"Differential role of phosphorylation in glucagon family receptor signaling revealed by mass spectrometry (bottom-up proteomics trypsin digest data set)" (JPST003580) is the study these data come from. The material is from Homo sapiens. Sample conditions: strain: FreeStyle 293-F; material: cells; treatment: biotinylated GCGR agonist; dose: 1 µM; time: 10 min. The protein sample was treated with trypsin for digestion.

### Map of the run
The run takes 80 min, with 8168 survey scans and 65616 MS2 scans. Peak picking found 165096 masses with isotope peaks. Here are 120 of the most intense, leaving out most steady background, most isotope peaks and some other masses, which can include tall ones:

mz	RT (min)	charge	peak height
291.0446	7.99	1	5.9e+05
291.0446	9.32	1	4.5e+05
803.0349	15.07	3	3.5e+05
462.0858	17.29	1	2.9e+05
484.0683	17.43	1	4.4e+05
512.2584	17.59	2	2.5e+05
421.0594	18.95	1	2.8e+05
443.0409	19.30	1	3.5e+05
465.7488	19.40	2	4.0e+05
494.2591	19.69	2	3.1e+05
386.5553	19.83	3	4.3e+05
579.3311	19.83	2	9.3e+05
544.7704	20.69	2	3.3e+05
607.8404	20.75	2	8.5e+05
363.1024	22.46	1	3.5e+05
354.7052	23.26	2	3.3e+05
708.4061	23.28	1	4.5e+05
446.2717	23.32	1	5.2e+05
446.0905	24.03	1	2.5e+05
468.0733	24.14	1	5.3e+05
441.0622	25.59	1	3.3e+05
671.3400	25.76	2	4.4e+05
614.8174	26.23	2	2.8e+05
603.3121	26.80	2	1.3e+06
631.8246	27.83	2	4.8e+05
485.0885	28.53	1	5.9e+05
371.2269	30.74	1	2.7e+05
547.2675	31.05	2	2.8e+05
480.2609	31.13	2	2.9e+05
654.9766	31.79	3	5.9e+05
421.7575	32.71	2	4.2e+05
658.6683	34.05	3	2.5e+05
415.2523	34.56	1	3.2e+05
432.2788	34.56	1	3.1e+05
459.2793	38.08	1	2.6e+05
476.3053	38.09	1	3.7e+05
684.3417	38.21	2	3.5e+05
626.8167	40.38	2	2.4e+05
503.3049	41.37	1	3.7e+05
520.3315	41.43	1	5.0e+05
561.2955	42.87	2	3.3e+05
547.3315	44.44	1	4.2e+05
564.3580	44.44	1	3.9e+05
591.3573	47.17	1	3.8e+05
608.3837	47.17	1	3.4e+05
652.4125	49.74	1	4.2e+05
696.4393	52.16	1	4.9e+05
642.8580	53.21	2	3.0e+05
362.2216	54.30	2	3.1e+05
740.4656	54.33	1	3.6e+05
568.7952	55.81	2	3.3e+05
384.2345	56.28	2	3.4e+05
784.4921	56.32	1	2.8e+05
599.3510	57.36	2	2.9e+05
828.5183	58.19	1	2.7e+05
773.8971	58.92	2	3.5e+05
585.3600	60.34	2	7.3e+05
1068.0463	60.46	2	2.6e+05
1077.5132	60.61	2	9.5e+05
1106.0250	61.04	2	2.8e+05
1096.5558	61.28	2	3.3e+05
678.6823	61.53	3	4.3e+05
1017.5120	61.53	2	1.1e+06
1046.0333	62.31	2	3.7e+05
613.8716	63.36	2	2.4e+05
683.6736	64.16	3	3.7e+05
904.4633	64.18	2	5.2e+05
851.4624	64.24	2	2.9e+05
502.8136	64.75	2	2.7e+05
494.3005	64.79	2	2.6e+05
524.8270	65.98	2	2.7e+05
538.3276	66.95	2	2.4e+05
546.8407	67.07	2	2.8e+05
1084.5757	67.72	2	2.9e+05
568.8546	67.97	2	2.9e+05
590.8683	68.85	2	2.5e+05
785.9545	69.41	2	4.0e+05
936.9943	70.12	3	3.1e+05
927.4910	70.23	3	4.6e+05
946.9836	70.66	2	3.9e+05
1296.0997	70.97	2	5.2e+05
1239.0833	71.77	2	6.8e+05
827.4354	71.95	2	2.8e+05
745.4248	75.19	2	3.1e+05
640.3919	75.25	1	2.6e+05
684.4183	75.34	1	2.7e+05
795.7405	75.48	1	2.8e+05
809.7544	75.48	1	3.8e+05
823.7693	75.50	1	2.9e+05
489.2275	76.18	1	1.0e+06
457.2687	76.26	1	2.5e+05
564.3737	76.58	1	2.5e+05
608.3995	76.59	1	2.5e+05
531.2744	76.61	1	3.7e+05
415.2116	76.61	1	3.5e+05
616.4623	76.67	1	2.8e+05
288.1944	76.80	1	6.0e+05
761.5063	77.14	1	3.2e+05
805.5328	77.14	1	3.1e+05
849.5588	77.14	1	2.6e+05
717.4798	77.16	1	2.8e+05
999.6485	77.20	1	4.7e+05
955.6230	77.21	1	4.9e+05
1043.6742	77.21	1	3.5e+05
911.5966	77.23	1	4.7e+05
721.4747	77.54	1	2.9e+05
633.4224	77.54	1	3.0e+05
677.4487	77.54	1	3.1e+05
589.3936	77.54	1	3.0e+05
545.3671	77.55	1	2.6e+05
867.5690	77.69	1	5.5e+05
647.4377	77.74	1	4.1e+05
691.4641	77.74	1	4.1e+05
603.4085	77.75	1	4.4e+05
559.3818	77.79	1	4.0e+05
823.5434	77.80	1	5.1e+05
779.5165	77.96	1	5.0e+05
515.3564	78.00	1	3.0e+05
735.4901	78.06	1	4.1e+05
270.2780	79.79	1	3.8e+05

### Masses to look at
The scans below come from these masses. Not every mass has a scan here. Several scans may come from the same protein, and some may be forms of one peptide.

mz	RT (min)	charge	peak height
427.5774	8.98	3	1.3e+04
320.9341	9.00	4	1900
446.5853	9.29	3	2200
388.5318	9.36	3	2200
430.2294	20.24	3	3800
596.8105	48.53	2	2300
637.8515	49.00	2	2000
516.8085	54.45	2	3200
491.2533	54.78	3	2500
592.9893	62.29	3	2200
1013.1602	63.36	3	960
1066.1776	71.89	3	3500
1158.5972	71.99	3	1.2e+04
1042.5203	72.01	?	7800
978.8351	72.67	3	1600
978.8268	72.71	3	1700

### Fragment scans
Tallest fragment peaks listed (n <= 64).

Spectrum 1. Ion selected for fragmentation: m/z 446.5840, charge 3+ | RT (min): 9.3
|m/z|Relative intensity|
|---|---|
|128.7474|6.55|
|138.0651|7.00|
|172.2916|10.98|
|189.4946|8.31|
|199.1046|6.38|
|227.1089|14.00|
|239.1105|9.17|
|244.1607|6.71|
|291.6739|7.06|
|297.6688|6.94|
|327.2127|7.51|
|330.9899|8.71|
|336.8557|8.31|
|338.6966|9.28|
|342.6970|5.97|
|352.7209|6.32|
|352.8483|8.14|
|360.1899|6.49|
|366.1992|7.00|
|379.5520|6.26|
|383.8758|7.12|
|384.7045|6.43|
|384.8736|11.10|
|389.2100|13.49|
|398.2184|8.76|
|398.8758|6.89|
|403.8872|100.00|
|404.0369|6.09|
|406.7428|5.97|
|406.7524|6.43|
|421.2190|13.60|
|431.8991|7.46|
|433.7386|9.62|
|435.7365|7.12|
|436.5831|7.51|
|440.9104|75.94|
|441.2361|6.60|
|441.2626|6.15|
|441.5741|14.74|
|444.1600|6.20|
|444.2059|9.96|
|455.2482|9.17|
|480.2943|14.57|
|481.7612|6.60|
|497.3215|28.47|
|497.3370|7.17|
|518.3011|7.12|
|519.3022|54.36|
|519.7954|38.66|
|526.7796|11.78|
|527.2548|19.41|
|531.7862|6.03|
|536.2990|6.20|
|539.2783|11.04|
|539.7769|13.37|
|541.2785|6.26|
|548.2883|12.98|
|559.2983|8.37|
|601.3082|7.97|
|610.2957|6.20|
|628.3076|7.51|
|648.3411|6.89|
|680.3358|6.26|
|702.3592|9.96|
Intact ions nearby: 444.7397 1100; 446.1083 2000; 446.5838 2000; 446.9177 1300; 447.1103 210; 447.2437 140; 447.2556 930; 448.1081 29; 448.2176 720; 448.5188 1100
Proposed peptide: (+57.02)-SRPETGRPRPK
Confidence: 0.65
Not ruled out: anything else (prob. 0.35)
Source protein: Small ribosomal subunit protein eS10 (RPS10, P46783) (or a close relative), if the peptide is right
What each peak is: 244.1607 -> y(2) | 327.2127 -> y(5)^2 | 398.2184 -> b(3) | 421.2190 -> b(7)^2 | 440.9104 -> precursor-NH3^3 | 480.2943 -> y(4)-NH3 | 497.3215 -> y(4) | 519.3022 -> y(9)^2 | 527.2548 -> b(4) | 539.2783 -> b(9)-NH3^2 | 539.7769 -> b(9)-NH3^2 iso1 | 541.2785 -> internal PETGR | 610.2957 -> b(5)-H2O | 628.3076 -> b(5)

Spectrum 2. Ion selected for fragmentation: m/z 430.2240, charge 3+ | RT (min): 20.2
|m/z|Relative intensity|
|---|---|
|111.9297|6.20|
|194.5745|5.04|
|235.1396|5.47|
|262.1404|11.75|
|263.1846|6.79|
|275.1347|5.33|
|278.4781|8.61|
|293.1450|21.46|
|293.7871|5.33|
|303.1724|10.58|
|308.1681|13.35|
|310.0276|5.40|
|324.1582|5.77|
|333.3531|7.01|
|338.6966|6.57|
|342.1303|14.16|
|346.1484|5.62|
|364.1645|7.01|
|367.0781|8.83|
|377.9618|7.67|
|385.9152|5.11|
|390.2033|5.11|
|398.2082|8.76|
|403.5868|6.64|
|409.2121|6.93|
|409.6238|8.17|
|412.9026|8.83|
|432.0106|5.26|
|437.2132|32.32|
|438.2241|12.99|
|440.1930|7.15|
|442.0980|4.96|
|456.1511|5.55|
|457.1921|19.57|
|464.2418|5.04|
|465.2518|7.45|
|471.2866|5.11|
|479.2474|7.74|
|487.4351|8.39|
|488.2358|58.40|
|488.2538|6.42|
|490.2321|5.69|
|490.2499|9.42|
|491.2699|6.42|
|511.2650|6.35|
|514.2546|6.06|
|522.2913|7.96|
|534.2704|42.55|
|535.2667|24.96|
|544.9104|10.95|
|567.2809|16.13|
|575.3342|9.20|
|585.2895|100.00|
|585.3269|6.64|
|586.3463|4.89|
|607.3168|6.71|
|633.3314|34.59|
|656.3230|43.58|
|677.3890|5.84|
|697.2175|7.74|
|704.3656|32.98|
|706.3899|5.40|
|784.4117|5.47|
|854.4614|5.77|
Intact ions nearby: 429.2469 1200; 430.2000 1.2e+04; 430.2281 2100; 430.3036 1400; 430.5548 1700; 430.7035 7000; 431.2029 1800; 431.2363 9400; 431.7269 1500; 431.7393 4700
Proposed peptide: VAHEPVAPPEDK
Confidence: 0.99
Source protein: Phosphatidate cytidylyltransferase 2 (CDS2, O95674)
What each peak is: 262.1404 -> y(2) | 293.1450 -> y(5)^2 | 308.1681 -> b(3) | 342.1303 -> internal PED | 437.2132 -> b(4) | 488.2358 -> y(4) | 514.2546 -> b(10)^2 | 534.2704 -> b(5) | 567.2809 -> y(5)-H2O | 585.2895 -> y(5) | 633.3314 -> b(6) | 656.3230 -> y(6) | 704.3656 -> b(7)

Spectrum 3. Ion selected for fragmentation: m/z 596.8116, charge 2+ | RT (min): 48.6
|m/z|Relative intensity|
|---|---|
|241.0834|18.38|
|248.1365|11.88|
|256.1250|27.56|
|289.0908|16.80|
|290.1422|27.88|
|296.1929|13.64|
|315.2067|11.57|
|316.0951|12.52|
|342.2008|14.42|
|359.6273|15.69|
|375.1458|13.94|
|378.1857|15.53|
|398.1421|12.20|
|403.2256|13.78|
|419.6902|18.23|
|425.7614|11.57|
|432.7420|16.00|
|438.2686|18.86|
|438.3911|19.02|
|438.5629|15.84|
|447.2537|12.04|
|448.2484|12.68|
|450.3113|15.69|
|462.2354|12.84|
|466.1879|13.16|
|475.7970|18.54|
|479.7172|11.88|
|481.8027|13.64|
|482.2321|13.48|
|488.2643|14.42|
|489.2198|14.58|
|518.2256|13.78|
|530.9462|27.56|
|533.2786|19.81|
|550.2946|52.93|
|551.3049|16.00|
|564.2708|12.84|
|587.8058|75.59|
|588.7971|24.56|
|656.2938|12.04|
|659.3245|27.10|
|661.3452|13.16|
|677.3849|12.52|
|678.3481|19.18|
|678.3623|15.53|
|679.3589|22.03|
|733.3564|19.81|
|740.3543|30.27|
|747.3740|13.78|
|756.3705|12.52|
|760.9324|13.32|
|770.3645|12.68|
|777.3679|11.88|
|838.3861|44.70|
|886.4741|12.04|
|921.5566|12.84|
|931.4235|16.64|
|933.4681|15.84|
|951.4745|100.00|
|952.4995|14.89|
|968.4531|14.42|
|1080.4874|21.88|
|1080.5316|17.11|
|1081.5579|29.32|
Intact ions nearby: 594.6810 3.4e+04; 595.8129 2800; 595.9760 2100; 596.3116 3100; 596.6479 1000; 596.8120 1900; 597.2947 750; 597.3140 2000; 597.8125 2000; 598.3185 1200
Proposed peptide: QILC(+57.02)QFIDR
Confidence: 0.99
Source protein: Serine/threonine-protein kinase ATR (ATR, Q13535)
What each peak is: 290.1422 -> y(2) | 403.2256 -> y(3) | 419.6902 -> y(6)^2 | 533.2786 -> y(4)-NH3 | 550.2946 -> y(4) | 587.8058 -> precursor-H2O^2 | 678.3623 -> y(5) | 838.3861 -> y(6) | 933.4681 -> y(7)-H2O | 951.4745 -> y(7)

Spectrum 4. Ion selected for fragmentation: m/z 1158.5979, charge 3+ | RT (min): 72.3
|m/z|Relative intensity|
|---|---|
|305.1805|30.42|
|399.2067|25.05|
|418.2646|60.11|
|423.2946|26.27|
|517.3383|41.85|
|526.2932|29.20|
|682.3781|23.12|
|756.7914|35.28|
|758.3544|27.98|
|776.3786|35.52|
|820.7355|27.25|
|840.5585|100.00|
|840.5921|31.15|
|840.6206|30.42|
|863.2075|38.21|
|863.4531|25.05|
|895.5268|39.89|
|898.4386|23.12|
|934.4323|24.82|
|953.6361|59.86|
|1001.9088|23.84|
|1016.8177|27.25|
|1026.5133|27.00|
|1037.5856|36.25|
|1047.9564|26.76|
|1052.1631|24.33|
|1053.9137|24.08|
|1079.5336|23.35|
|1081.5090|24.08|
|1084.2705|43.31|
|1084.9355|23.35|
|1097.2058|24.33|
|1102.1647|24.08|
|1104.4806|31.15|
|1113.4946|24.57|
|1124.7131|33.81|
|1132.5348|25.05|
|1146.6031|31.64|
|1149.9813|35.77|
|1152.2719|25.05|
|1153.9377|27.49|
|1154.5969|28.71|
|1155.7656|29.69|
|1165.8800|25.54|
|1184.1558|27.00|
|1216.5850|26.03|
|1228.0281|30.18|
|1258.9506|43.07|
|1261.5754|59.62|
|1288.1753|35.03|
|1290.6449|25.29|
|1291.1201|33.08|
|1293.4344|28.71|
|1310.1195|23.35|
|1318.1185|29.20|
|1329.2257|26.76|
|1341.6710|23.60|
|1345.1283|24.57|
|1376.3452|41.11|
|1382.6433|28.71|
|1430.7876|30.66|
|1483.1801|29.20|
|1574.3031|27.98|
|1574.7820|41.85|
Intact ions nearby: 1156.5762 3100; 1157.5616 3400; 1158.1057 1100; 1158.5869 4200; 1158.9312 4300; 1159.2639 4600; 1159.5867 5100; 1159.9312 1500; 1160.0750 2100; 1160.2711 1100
Proposed peptide: DLVPTGVLVTN(+0.98)GDYDQEQFADNQIPLLVIGTK
Confidence: 0.55
Not ruled out: DLVPTGVLVTNGDYDQEQFADNQIPLLVIGTK as its M+1 isotope (prob. 0.10); DLVPTGVLVTNGDYDQEQFADN(+0.98)QIPLLVIGTK (prob. 0.10); DLVPTGVLVTNGDYDQEQ(+0.98)FADNQIPLLVIGTK (prob. 0.05); anything else (prob. 0.20)
Source protein: Rab-like protein 3 (RABL3, Q5HYI8), if the peptide is right
What each peak is (first sequence): 305.1805 -> y(3) | 418.2646 -> y(4) | 517.3383 -> y(5) | 526.2932 -> b(5) | 682.3781 -> b(7) | 840.5585 -> y(8) | 953.6361 -> y(9) | 1290.6449 -> y(23)^2

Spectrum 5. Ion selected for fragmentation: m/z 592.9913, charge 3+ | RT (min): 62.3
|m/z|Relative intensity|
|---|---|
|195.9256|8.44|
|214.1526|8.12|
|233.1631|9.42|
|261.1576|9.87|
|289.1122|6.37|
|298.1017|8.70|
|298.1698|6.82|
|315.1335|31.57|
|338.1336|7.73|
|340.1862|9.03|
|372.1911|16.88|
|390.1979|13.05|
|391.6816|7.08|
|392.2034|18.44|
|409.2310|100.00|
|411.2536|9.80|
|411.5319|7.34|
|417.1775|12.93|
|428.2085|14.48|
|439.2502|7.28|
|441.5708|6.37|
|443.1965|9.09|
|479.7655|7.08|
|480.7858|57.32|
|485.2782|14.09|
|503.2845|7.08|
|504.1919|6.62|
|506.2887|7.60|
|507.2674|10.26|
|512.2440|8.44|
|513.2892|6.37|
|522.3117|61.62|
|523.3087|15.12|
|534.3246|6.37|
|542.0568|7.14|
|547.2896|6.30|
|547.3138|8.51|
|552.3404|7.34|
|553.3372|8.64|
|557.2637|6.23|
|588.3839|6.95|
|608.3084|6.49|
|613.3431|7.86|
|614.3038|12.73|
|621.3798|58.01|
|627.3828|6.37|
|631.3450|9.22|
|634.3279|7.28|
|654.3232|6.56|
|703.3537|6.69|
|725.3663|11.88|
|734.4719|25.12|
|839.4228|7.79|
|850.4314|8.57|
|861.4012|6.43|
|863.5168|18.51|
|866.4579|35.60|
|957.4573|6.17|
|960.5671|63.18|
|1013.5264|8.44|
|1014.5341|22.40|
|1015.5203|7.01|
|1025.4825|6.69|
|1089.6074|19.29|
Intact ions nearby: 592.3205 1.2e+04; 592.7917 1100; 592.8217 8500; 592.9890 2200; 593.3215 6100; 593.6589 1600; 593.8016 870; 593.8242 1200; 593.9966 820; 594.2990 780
Proposed peptide: GEQLFLEPELVIPHR
Confidence: 0.99
Source protein: Sphingomyelin phosphodiesterase 4 (SMPD4, Q9NXE4)
What each peak is: 298.1017 -> b(3)-NH3 | 315.1335 -> b(3) | 340.1862 -> internal LEP | 392.2034 -> y(3)-NH3 | 409.2310 -> y(3) | 428.2085 -> b(4) | 480.7858 -> y(8)^2 | 503.2845 -> internal LFLE | 522.3117 -> y(4) | 552.3404 -> internal PELVI | 557.2637 -> b(5)-H2O | 621.3798 -> y(5) | 734.4719 -> y(6) | 863.5168 -> y(7) | 960.5671 -> y(8) | 1025.4825 -> b(9)-H2O | 1089.6074 -> y(9)

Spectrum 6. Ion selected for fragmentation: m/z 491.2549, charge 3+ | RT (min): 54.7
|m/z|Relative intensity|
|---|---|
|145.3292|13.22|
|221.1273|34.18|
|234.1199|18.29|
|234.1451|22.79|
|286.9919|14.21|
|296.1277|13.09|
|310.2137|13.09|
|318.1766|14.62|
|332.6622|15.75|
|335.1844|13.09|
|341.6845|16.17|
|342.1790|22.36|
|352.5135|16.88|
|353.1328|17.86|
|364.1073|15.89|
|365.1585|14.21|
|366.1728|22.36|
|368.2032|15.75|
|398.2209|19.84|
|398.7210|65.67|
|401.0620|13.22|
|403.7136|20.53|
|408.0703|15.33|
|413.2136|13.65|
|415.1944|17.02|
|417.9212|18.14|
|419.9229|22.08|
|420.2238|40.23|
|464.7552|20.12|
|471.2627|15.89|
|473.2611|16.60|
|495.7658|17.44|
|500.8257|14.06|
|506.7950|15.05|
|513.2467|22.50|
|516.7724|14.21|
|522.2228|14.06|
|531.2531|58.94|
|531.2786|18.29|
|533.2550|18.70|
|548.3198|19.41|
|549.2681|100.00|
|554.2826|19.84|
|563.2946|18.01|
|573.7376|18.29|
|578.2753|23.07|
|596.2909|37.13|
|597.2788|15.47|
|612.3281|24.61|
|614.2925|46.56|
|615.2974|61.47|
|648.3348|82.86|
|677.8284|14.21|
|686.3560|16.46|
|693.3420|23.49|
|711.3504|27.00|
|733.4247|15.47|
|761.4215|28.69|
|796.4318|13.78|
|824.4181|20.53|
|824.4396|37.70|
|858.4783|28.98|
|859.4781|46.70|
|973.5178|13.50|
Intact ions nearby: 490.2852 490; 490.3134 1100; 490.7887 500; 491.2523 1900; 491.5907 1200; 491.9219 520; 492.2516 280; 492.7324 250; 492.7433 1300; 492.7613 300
Proposed peptide: TFLHDPLVEWSK
Confidence: 0.99
Source protein: Serine/threonine-protein kinase ATR (ATR, Q13535)
What each peak is: 221.1273 -> a(2) | 234.1451 -> y(2) | 310.2137 -> internal PLV | 398.2209 -> internal FLH | 403.7136 -> b(7)-H2O^2 | 420.2238 -> y(3) | 513.2467 -> internal FLHD | 531.2531 -> y(4)-H2O | 549.2681 -> y(4) | 596.2909 -> b(5)-H2O | 612.3281 -> y(10)^2 | 614.2925 -> b(5) | 648.3348 -> y(5) | 693.3420 -> b(6)-H2O | 711.3504 -> b(6) | 761.4215 -> y(6) | 796.4318 -> a(7) | 824.4396 -> b(7) | 858.4783 -> y(7) | 973.5178 -> y(8)

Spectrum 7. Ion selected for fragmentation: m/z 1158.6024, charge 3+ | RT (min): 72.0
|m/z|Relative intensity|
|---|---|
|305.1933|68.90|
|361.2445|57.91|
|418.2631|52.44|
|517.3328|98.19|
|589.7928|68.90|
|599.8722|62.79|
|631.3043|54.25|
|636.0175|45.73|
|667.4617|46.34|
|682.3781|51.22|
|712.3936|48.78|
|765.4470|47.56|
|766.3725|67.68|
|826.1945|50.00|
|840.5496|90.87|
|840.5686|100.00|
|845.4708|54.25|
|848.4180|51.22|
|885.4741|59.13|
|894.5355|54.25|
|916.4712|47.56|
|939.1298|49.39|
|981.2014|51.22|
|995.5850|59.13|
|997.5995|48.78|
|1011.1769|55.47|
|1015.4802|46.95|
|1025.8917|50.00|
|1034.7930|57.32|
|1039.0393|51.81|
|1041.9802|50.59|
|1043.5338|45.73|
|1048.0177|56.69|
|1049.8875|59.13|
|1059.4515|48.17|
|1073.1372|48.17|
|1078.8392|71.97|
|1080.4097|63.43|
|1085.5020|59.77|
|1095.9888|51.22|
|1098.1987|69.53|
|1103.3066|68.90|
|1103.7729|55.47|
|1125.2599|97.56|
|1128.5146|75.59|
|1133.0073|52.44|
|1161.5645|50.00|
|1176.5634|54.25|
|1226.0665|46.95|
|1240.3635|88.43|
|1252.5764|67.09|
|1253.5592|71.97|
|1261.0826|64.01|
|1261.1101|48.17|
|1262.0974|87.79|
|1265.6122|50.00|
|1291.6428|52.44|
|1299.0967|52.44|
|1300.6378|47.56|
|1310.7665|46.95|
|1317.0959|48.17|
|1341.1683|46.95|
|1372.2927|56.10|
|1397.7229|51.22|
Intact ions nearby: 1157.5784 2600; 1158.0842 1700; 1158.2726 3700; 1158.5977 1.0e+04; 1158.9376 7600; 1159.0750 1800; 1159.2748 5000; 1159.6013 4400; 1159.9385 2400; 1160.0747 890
Proposed peptide: DLVPTGVLVTNGDYDQEQFADNQIPLLVIGTK as its M+1 isotope
Confidence: 0.45
Not ruled out: DLVPTGVLVTN(+0.98)GDYDQEQFADNQIPLLVIGTK (prob. 0.10); anything else (prob. 0.45)
Source protein: Rab-like protein 3 (RABL3, Q5HYI8), if the peptide is right
What each peak is (first sequence): 418.2631 -> y(4) | 517.3328 -> y(5) | 682.3781 -> b(7) | 840.5496 -> y(8) | 894.5355 -> b(9) | 995.5850 -> b(10) | 1310.7665 -> y(12)

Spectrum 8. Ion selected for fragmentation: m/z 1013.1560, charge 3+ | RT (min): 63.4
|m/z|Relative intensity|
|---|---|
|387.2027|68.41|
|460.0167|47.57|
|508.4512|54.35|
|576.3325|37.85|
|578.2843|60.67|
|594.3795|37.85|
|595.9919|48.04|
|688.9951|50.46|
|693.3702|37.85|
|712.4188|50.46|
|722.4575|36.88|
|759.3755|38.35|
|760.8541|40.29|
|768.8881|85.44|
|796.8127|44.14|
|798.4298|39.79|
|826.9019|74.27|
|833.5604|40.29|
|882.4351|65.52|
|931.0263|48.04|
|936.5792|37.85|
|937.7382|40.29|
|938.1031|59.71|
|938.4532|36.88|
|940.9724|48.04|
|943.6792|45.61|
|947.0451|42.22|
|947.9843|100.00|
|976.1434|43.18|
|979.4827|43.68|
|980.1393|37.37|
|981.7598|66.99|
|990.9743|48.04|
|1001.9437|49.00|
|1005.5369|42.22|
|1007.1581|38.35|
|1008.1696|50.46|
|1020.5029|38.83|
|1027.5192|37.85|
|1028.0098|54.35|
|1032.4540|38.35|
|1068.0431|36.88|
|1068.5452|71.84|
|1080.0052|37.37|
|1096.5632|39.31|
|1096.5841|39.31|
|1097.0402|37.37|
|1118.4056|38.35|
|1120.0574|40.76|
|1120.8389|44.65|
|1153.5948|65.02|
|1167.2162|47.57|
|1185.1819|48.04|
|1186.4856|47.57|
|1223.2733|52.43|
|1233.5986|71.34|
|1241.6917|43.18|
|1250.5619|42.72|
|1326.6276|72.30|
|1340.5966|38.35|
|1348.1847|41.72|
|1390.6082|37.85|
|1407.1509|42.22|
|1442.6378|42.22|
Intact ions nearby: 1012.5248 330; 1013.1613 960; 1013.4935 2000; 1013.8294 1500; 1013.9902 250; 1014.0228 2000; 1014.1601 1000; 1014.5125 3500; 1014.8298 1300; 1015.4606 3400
Proposed peptide: LLC(+57.02)GEC(+57.02)LGELGAIDPGRLDFSTTETQGK
Confidence: 0.60
Not ruled out: anything else (prob. 0.40)
Source protein: Serine/threonine-protein kinase ATR (ATR, Q13535), if the peptide is right
What each peak is: 387.2027 -> b(3) | 768.8881 -> y(14)^2 | 938.4532 -> y(18)-NH3^2 | 1007.1581 -> precursor-H2O^3 | 1020.5029 -> b(19)^2 | 1032.4540 -> b(9) | 1068.0431 -> y(20)^2 | 1068.5452 -> y(20)^2 iso1 | 1096.5632 -> y(21)^2

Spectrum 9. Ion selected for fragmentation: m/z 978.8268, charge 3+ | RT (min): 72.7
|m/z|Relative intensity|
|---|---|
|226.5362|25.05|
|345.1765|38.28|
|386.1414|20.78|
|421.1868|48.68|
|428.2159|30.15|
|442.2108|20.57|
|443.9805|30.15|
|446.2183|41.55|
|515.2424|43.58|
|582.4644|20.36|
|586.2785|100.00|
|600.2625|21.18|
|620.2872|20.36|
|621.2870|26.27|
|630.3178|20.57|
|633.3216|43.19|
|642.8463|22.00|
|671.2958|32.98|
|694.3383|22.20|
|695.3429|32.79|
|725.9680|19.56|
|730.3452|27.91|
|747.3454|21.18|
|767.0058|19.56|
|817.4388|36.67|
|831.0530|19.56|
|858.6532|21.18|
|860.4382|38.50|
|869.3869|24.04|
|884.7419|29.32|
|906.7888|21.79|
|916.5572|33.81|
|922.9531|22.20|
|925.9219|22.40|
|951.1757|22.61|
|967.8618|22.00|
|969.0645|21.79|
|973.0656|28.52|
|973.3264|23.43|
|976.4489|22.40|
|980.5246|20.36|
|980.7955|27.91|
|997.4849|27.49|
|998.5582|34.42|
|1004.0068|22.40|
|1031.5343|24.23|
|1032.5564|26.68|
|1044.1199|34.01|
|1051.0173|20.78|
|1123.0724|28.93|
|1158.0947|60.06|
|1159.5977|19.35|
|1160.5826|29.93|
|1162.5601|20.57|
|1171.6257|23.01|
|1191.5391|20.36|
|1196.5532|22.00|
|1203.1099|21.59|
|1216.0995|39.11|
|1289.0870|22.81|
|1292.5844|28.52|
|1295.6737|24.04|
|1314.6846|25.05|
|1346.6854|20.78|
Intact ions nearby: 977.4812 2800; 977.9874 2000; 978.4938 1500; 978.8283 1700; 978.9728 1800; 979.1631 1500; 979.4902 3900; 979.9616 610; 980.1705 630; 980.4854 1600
Proposed peptide: (+57.02)-SVTTSASGSENLTLIQQEVDALEELSR
Confidence: 0.40
Not ruled out: anything else (prob. 0.60)
Source protein: Golgi pH regulator A (GPR89A, B7ZAQ6), if the peptide is right
What each peak is: 345.1765 -> b(3) | 428.2159 -> b(4)-H2O | 446.2183 -> b(4) | 515.2424 -> b(5)-H2O | 586.2785 -> b(6)-H2O | 633.3216 -> y(5) | 730.3452 -> b(8)-H2O | 817.4388 -> y(7) | 1031.5343 -> y(9) | 1160.5826 -> y(10) | 1191.5391 -> b(12) | 1292.5844 -> b(13)

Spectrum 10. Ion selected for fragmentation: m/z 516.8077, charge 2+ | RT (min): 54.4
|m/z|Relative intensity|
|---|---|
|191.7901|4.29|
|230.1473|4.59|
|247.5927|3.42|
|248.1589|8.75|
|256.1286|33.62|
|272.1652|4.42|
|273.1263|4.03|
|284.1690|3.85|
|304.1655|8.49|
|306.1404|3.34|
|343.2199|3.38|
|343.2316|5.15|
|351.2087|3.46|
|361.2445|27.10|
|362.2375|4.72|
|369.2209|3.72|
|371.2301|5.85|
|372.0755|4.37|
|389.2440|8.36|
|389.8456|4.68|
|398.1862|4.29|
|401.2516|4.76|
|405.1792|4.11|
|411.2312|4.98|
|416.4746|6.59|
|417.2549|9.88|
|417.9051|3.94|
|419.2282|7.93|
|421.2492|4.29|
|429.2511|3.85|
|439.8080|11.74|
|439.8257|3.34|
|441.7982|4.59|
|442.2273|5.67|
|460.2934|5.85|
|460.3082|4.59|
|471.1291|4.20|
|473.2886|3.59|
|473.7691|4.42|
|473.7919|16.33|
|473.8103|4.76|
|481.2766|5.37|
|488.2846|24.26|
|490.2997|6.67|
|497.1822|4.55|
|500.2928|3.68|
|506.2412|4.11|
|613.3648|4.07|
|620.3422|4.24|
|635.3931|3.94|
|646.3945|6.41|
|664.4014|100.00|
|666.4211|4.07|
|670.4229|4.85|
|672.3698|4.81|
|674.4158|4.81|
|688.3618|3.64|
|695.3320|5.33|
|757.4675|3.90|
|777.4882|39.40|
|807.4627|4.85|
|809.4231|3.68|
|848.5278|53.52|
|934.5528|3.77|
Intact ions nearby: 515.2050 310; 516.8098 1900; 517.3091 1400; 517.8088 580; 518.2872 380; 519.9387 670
Proposed peptide: SPAIFGVLTK
Confidence: 0.99
Source protein: Serine/threonine-protein kinase ATR (ATR, Q13535)
What each peak is: 230.1473 -> y(2)-H2O | 248.1589 -> y(2) | 256.1286 -> b(3) | 304.1655 -> internal FGV | 343.2316 -> y(3)-H2O | 351.2087 -> b(4)-H2O | 361.2445 -> y(3) | 371.2301 -> internal GVLT | 389.2440 -> y(7)^2 | 429.2511 -> internal PAIF | 460.3082 -> y(4) | 473.2886 -> y(9)^2 | 646.3945 -> y(6)-H2O | 664.4014 -> y(6) | 672.3698 -> b(7) | 777.4882 -> y(7) | 848.5278 -> y(8)

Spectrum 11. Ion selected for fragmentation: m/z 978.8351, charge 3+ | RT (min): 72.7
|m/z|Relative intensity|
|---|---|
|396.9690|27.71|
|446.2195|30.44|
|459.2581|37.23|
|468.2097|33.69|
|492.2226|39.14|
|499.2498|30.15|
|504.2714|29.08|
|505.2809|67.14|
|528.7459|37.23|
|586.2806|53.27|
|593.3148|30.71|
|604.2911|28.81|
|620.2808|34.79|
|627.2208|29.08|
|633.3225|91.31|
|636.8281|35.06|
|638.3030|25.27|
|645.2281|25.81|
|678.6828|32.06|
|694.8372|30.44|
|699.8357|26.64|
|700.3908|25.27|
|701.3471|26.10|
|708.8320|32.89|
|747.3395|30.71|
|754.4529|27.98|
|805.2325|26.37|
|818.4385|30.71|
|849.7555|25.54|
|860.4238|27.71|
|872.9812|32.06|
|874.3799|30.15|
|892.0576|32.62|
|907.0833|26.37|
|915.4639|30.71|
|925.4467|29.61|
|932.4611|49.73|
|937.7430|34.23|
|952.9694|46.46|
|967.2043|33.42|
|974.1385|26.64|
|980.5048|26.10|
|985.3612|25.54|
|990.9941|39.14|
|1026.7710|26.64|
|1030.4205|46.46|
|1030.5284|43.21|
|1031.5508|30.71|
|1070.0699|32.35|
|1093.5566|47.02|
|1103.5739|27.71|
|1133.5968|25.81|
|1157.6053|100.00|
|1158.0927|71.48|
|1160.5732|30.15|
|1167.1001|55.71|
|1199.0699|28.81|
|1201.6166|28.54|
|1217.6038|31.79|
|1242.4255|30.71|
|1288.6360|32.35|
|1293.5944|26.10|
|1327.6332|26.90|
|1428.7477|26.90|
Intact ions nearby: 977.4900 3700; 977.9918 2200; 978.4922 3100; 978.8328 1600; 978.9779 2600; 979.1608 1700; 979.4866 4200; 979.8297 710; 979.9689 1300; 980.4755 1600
Proposed peptide: (+57.02)-SVTTSASGSENLTLIQQEVDALEELSR
Confidence: 0.40
Not ruled out: anything else (prob. 0.60)
Source protein: Golgi pH regulator A (GPR89A, B7ZAQ6), if the peptide is right
What each peak is: 446.2195 -> b(4) | 504.2714 -> y(4) | 586.2806 -> b(6)-H2O | 604.2911 -> b(6) | 633.3225 -> y(5) | 699.8357 -> y(12)-H2O^2 | 932.4611 -> y(8) | 1031.5508 -> y(9) | 1160.5732 -> y(10) | 1201.6166 -> y(22)^2 | 1288.6360 -> y(11)

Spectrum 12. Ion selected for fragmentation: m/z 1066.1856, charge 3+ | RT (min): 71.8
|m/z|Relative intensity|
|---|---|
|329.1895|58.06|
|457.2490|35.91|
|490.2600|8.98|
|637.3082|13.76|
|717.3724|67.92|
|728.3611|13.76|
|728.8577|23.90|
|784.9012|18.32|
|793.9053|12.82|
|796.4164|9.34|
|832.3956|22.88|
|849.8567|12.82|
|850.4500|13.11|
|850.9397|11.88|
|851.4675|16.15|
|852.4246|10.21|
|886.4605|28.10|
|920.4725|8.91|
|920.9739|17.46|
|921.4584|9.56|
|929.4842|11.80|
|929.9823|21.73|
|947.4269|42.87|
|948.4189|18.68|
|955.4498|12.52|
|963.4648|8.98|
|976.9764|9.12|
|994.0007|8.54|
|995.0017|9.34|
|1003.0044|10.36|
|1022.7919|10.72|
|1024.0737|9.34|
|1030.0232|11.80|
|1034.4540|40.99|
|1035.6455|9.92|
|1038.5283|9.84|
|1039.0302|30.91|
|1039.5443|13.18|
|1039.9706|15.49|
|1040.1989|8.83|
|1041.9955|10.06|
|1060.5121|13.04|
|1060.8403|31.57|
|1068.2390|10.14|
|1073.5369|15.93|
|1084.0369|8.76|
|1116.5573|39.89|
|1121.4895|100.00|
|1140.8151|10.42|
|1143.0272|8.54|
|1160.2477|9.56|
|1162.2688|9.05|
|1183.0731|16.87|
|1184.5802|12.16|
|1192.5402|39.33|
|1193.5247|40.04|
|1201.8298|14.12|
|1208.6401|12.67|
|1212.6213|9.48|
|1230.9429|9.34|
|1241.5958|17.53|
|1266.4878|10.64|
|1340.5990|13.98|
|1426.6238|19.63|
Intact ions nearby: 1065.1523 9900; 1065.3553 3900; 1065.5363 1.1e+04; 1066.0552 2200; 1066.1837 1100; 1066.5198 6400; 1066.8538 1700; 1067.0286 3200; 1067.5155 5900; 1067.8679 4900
Proposed peptide: IGEHYQQVFNGLSILASFASSDDPYQGPR
Confidence: 0.99
Source protein: Serine/threonine-protein kinase ATR (ATR, Q13535)
What each peak is: 329.1895 -> y(3) | 457.2490 -> y(4) | 637.3082 -> b(11)^2 | 717.3724 -> y(6) | 728.3611 -> b(13)-H2O^2 | 728.8577 -> b(13)-NH3^2 | 784.9012 -> b(14)-H2O^2 | 793.9053 -> b(14)^2 | 832.3956 -> y(7) | 850.4500 -> b(15)^2 | 920.4725 -> b(17)-H2O^2 | 920.9739 -> b(17)-NH3^2 | 929.4842 -> b(17)^2 | 929.9823 -> b(17)^2 iso1 | 947.4269 -> y(8) | 955.4498 -> b(8) | 994.0007 -> b(18)-H2O^2 | 1003.0044 -> b(18)^2 | 1030.0232 -> b(19)-NH3^2 | 1034.4540 -> y(9) | 1038.5283 -> b(19)^2 | 1060.5121 -> precursor-NH3^3 | 1060.8403 -> precursor-NH3^3 iso1 | 1073.5369 -> b(20)-NH3^2 | 1116.5573 -> b(21)-H2O^2 | 1121.4895 -> y(10) | 1183.0731 -> b(22)^2 | 1192.5402 -> y(11) | 1426.6238 -> y(13)

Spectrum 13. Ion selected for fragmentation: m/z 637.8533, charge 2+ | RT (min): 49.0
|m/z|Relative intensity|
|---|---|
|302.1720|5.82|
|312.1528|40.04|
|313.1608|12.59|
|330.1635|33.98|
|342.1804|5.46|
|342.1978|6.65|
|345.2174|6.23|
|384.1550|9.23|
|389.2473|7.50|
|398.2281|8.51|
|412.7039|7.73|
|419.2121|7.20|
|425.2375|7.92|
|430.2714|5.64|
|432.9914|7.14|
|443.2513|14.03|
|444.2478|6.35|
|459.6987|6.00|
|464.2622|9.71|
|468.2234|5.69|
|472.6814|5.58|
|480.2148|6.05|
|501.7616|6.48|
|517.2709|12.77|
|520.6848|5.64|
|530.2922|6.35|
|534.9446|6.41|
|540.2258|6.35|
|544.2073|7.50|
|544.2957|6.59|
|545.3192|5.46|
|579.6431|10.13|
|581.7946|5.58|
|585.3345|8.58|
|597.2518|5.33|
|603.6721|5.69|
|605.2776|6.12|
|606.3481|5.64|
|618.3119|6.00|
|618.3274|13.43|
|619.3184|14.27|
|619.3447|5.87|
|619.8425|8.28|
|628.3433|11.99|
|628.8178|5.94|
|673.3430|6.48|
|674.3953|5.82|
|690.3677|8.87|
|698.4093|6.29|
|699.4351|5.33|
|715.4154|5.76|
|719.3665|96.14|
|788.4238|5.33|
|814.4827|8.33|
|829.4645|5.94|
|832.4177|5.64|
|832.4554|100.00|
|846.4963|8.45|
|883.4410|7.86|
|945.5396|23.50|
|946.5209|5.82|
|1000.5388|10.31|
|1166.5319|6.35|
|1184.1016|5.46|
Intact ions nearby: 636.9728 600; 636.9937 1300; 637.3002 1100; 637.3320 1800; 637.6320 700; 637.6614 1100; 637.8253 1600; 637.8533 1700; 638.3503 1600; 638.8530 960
Proposed peptide: DTLILTTGDIGR
Confidence: 0.90
Source protein: Serine/threonine-protein kinase ATR (ATR, Q13535)
What each peak is: 302.1720 -> a(3) | 312.1528 -> b(3)-H2O | 330.1635 -> b(3) | 425.2375 -> b(4)-H2O | 443.2513 -> b(4) | 464.2622 -> y(9)-H2O^2 | 517.2709 -> y(5) | 618.3274 -> y(6) | 719.3665 -> y(7) | 832.4554 -> y(8) | 945.5396 -> y(9)

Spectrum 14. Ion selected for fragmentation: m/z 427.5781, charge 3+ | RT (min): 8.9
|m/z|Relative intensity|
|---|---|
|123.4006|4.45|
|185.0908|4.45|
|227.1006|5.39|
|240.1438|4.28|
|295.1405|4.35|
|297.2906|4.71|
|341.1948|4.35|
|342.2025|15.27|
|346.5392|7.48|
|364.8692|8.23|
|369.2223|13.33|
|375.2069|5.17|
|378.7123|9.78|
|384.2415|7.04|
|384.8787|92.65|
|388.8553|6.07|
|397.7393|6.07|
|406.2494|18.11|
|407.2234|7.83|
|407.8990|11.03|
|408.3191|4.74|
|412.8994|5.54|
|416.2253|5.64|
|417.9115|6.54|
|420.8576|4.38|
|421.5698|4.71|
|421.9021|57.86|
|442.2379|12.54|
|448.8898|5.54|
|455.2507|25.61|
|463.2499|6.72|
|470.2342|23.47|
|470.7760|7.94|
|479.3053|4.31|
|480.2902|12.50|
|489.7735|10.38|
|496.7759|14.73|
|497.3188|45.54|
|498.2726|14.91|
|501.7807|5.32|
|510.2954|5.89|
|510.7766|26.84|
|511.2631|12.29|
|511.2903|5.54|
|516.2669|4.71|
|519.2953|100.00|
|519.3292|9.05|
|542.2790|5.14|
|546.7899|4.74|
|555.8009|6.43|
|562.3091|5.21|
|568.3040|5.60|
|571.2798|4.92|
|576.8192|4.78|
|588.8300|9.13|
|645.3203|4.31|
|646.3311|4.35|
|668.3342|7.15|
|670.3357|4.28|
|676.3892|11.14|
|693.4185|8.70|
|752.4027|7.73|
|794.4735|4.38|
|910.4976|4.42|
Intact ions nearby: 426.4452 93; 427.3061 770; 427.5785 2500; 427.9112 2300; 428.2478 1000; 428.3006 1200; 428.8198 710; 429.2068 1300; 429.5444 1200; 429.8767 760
Proposed peptide: SRPETGRPRPK
Confidence: 0.99
Source protein: Small ribosomal subunit protein eS10 (RPS10, P46783) (or a close relative)
What each peak is: 227.1006 -> internal PE | 341.1948 -> b(3) | 397.7393 -> y(7)-NH3^2 | 406.2494 -> y(7)^2 | 421.5698 -> precursor-H2O^3 | 421.9021 -> precursor-NH3^3 | 442.2379 -> a(4) | 470.2342 -> b(4) | 470.7760 -> y(8)^2 | 479.3053 -> y(4)-H2O | 480.2902 -> y(4)-NH3 | 497.3188 -> y(4) | 510.2954 -> y(9)-H2O^2 | 510.7766 -> b(9)-NH3^2 | 519.2953 -> y(9)^2 | 571.2798 -> b(5) | 588.8300 -> y(10)-NH3^2 | 693.4185 -> y(6)-NH3 | 794.4735 -> y(7)-NH3

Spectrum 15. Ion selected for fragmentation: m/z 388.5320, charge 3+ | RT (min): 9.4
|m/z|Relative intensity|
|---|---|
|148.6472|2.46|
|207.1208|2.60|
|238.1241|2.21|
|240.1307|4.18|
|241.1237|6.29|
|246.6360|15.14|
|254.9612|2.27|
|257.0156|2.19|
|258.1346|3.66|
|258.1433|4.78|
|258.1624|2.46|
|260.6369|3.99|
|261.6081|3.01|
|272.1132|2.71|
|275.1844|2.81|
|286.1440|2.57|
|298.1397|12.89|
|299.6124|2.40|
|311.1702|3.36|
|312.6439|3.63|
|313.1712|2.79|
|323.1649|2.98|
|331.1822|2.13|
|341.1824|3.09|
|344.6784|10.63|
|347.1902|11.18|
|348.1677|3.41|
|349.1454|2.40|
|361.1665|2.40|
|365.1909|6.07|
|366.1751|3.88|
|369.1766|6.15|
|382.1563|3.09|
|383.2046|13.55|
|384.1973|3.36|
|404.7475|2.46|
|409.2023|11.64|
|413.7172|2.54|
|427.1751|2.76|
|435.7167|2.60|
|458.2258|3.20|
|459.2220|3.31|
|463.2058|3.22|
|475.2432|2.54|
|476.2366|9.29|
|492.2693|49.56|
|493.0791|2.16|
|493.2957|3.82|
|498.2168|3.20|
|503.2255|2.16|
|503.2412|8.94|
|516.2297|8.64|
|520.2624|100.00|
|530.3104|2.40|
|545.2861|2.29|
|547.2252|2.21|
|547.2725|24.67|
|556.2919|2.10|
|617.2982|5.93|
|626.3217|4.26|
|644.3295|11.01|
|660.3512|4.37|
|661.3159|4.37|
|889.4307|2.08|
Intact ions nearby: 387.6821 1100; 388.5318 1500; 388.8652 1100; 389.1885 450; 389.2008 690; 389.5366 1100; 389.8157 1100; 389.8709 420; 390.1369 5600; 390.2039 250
Proposed peptide: REPHPAEAEK
Confidence: 0.99
Source protein: Myelin expression factor 2 (MYEF2, Q9P2K5)
What each peak is: 258.1433 -> y(2)-H2O | 260.6369 -> b(4)^2 | 298.1397 -> internal PAE | 344.6784 -> b(6)^2 | 347.1902 -> y(3) | 365.1909 -> b(3)-H2O | 366.1751 -> b(3)-NH3 | 369.1766 -> internal PAEA | 383.2046 -> b(3) | 409.2023 -> b(7)^2 | 435.7167 -> b(8)-H2O^2 | 458.2258 -> y(4)-H2O | 476.2366 -> y(4) | 492.2693 -> a(4) | 498.2168 -> internal PAEAE | 503.2412 -> b(4)-NH3 | 520.2624 -> b(4) | 547.2725 -> y(5) | 626.3217 -> y(6)-H2O | 644.3295 -> y(6)

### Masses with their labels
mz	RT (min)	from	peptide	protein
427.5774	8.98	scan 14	SRPETGRPRPK	RPS10 (or a close relative)
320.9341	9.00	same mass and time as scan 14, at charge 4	SRPETGRPRPK	RPS10 (or a close relative)
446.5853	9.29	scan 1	(+57.02)-SRPETGRPRPK (uncertain)	RPS10 (or a close relative), if the peptide is right
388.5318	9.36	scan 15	REPHPAEAEK	MYEF2
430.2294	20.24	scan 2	VAHEPVAPPEDK	CDS2
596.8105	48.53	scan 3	QILC(+57.02)QFIDR	ATR
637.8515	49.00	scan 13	DTLILTTGDIGR	ATR
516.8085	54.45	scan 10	SPAIFGVLTK	ATR
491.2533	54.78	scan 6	TFLHDPLVEWSK	ATR
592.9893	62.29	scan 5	GEQLFLEPELVIPHR	SMPD4
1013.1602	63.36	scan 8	LLC(+57.02)GEC(+57.02)LGELGAIDPGRLDFSTTETQGK (uncertain)	ATR, if the peptide is right
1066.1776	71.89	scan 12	IGEHYQQVFNGLSILASFASSDDPYQGPR	ATR
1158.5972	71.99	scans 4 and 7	DLVPTGVLVTN(+0.98)GDYDQEQFADNQIPLLVIGTK (uncertain)	RABL3, if the peptide is right
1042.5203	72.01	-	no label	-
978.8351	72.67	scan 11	(+57.02)-SVTTSASGSENLTLIQQEVDALEELSR (only a guess)	GPR89A, if the peptide is right
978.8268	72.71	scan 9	(+57.02)-SVTTSASGSENLTLIQQEVDALEELSR (only a guess)	GPR89A, if the peptide is right

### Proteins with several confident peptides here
- Scans 3, 6, 10, 12 and 13: 5 peptides of Serine/threonine-protein kinase ATR (ATR, Q13535). These scans cover residues 35-43, 138-147, 867-878, 1083-1111 and 2556-2567 of its 2644 residues. Scan 8 may belong here too.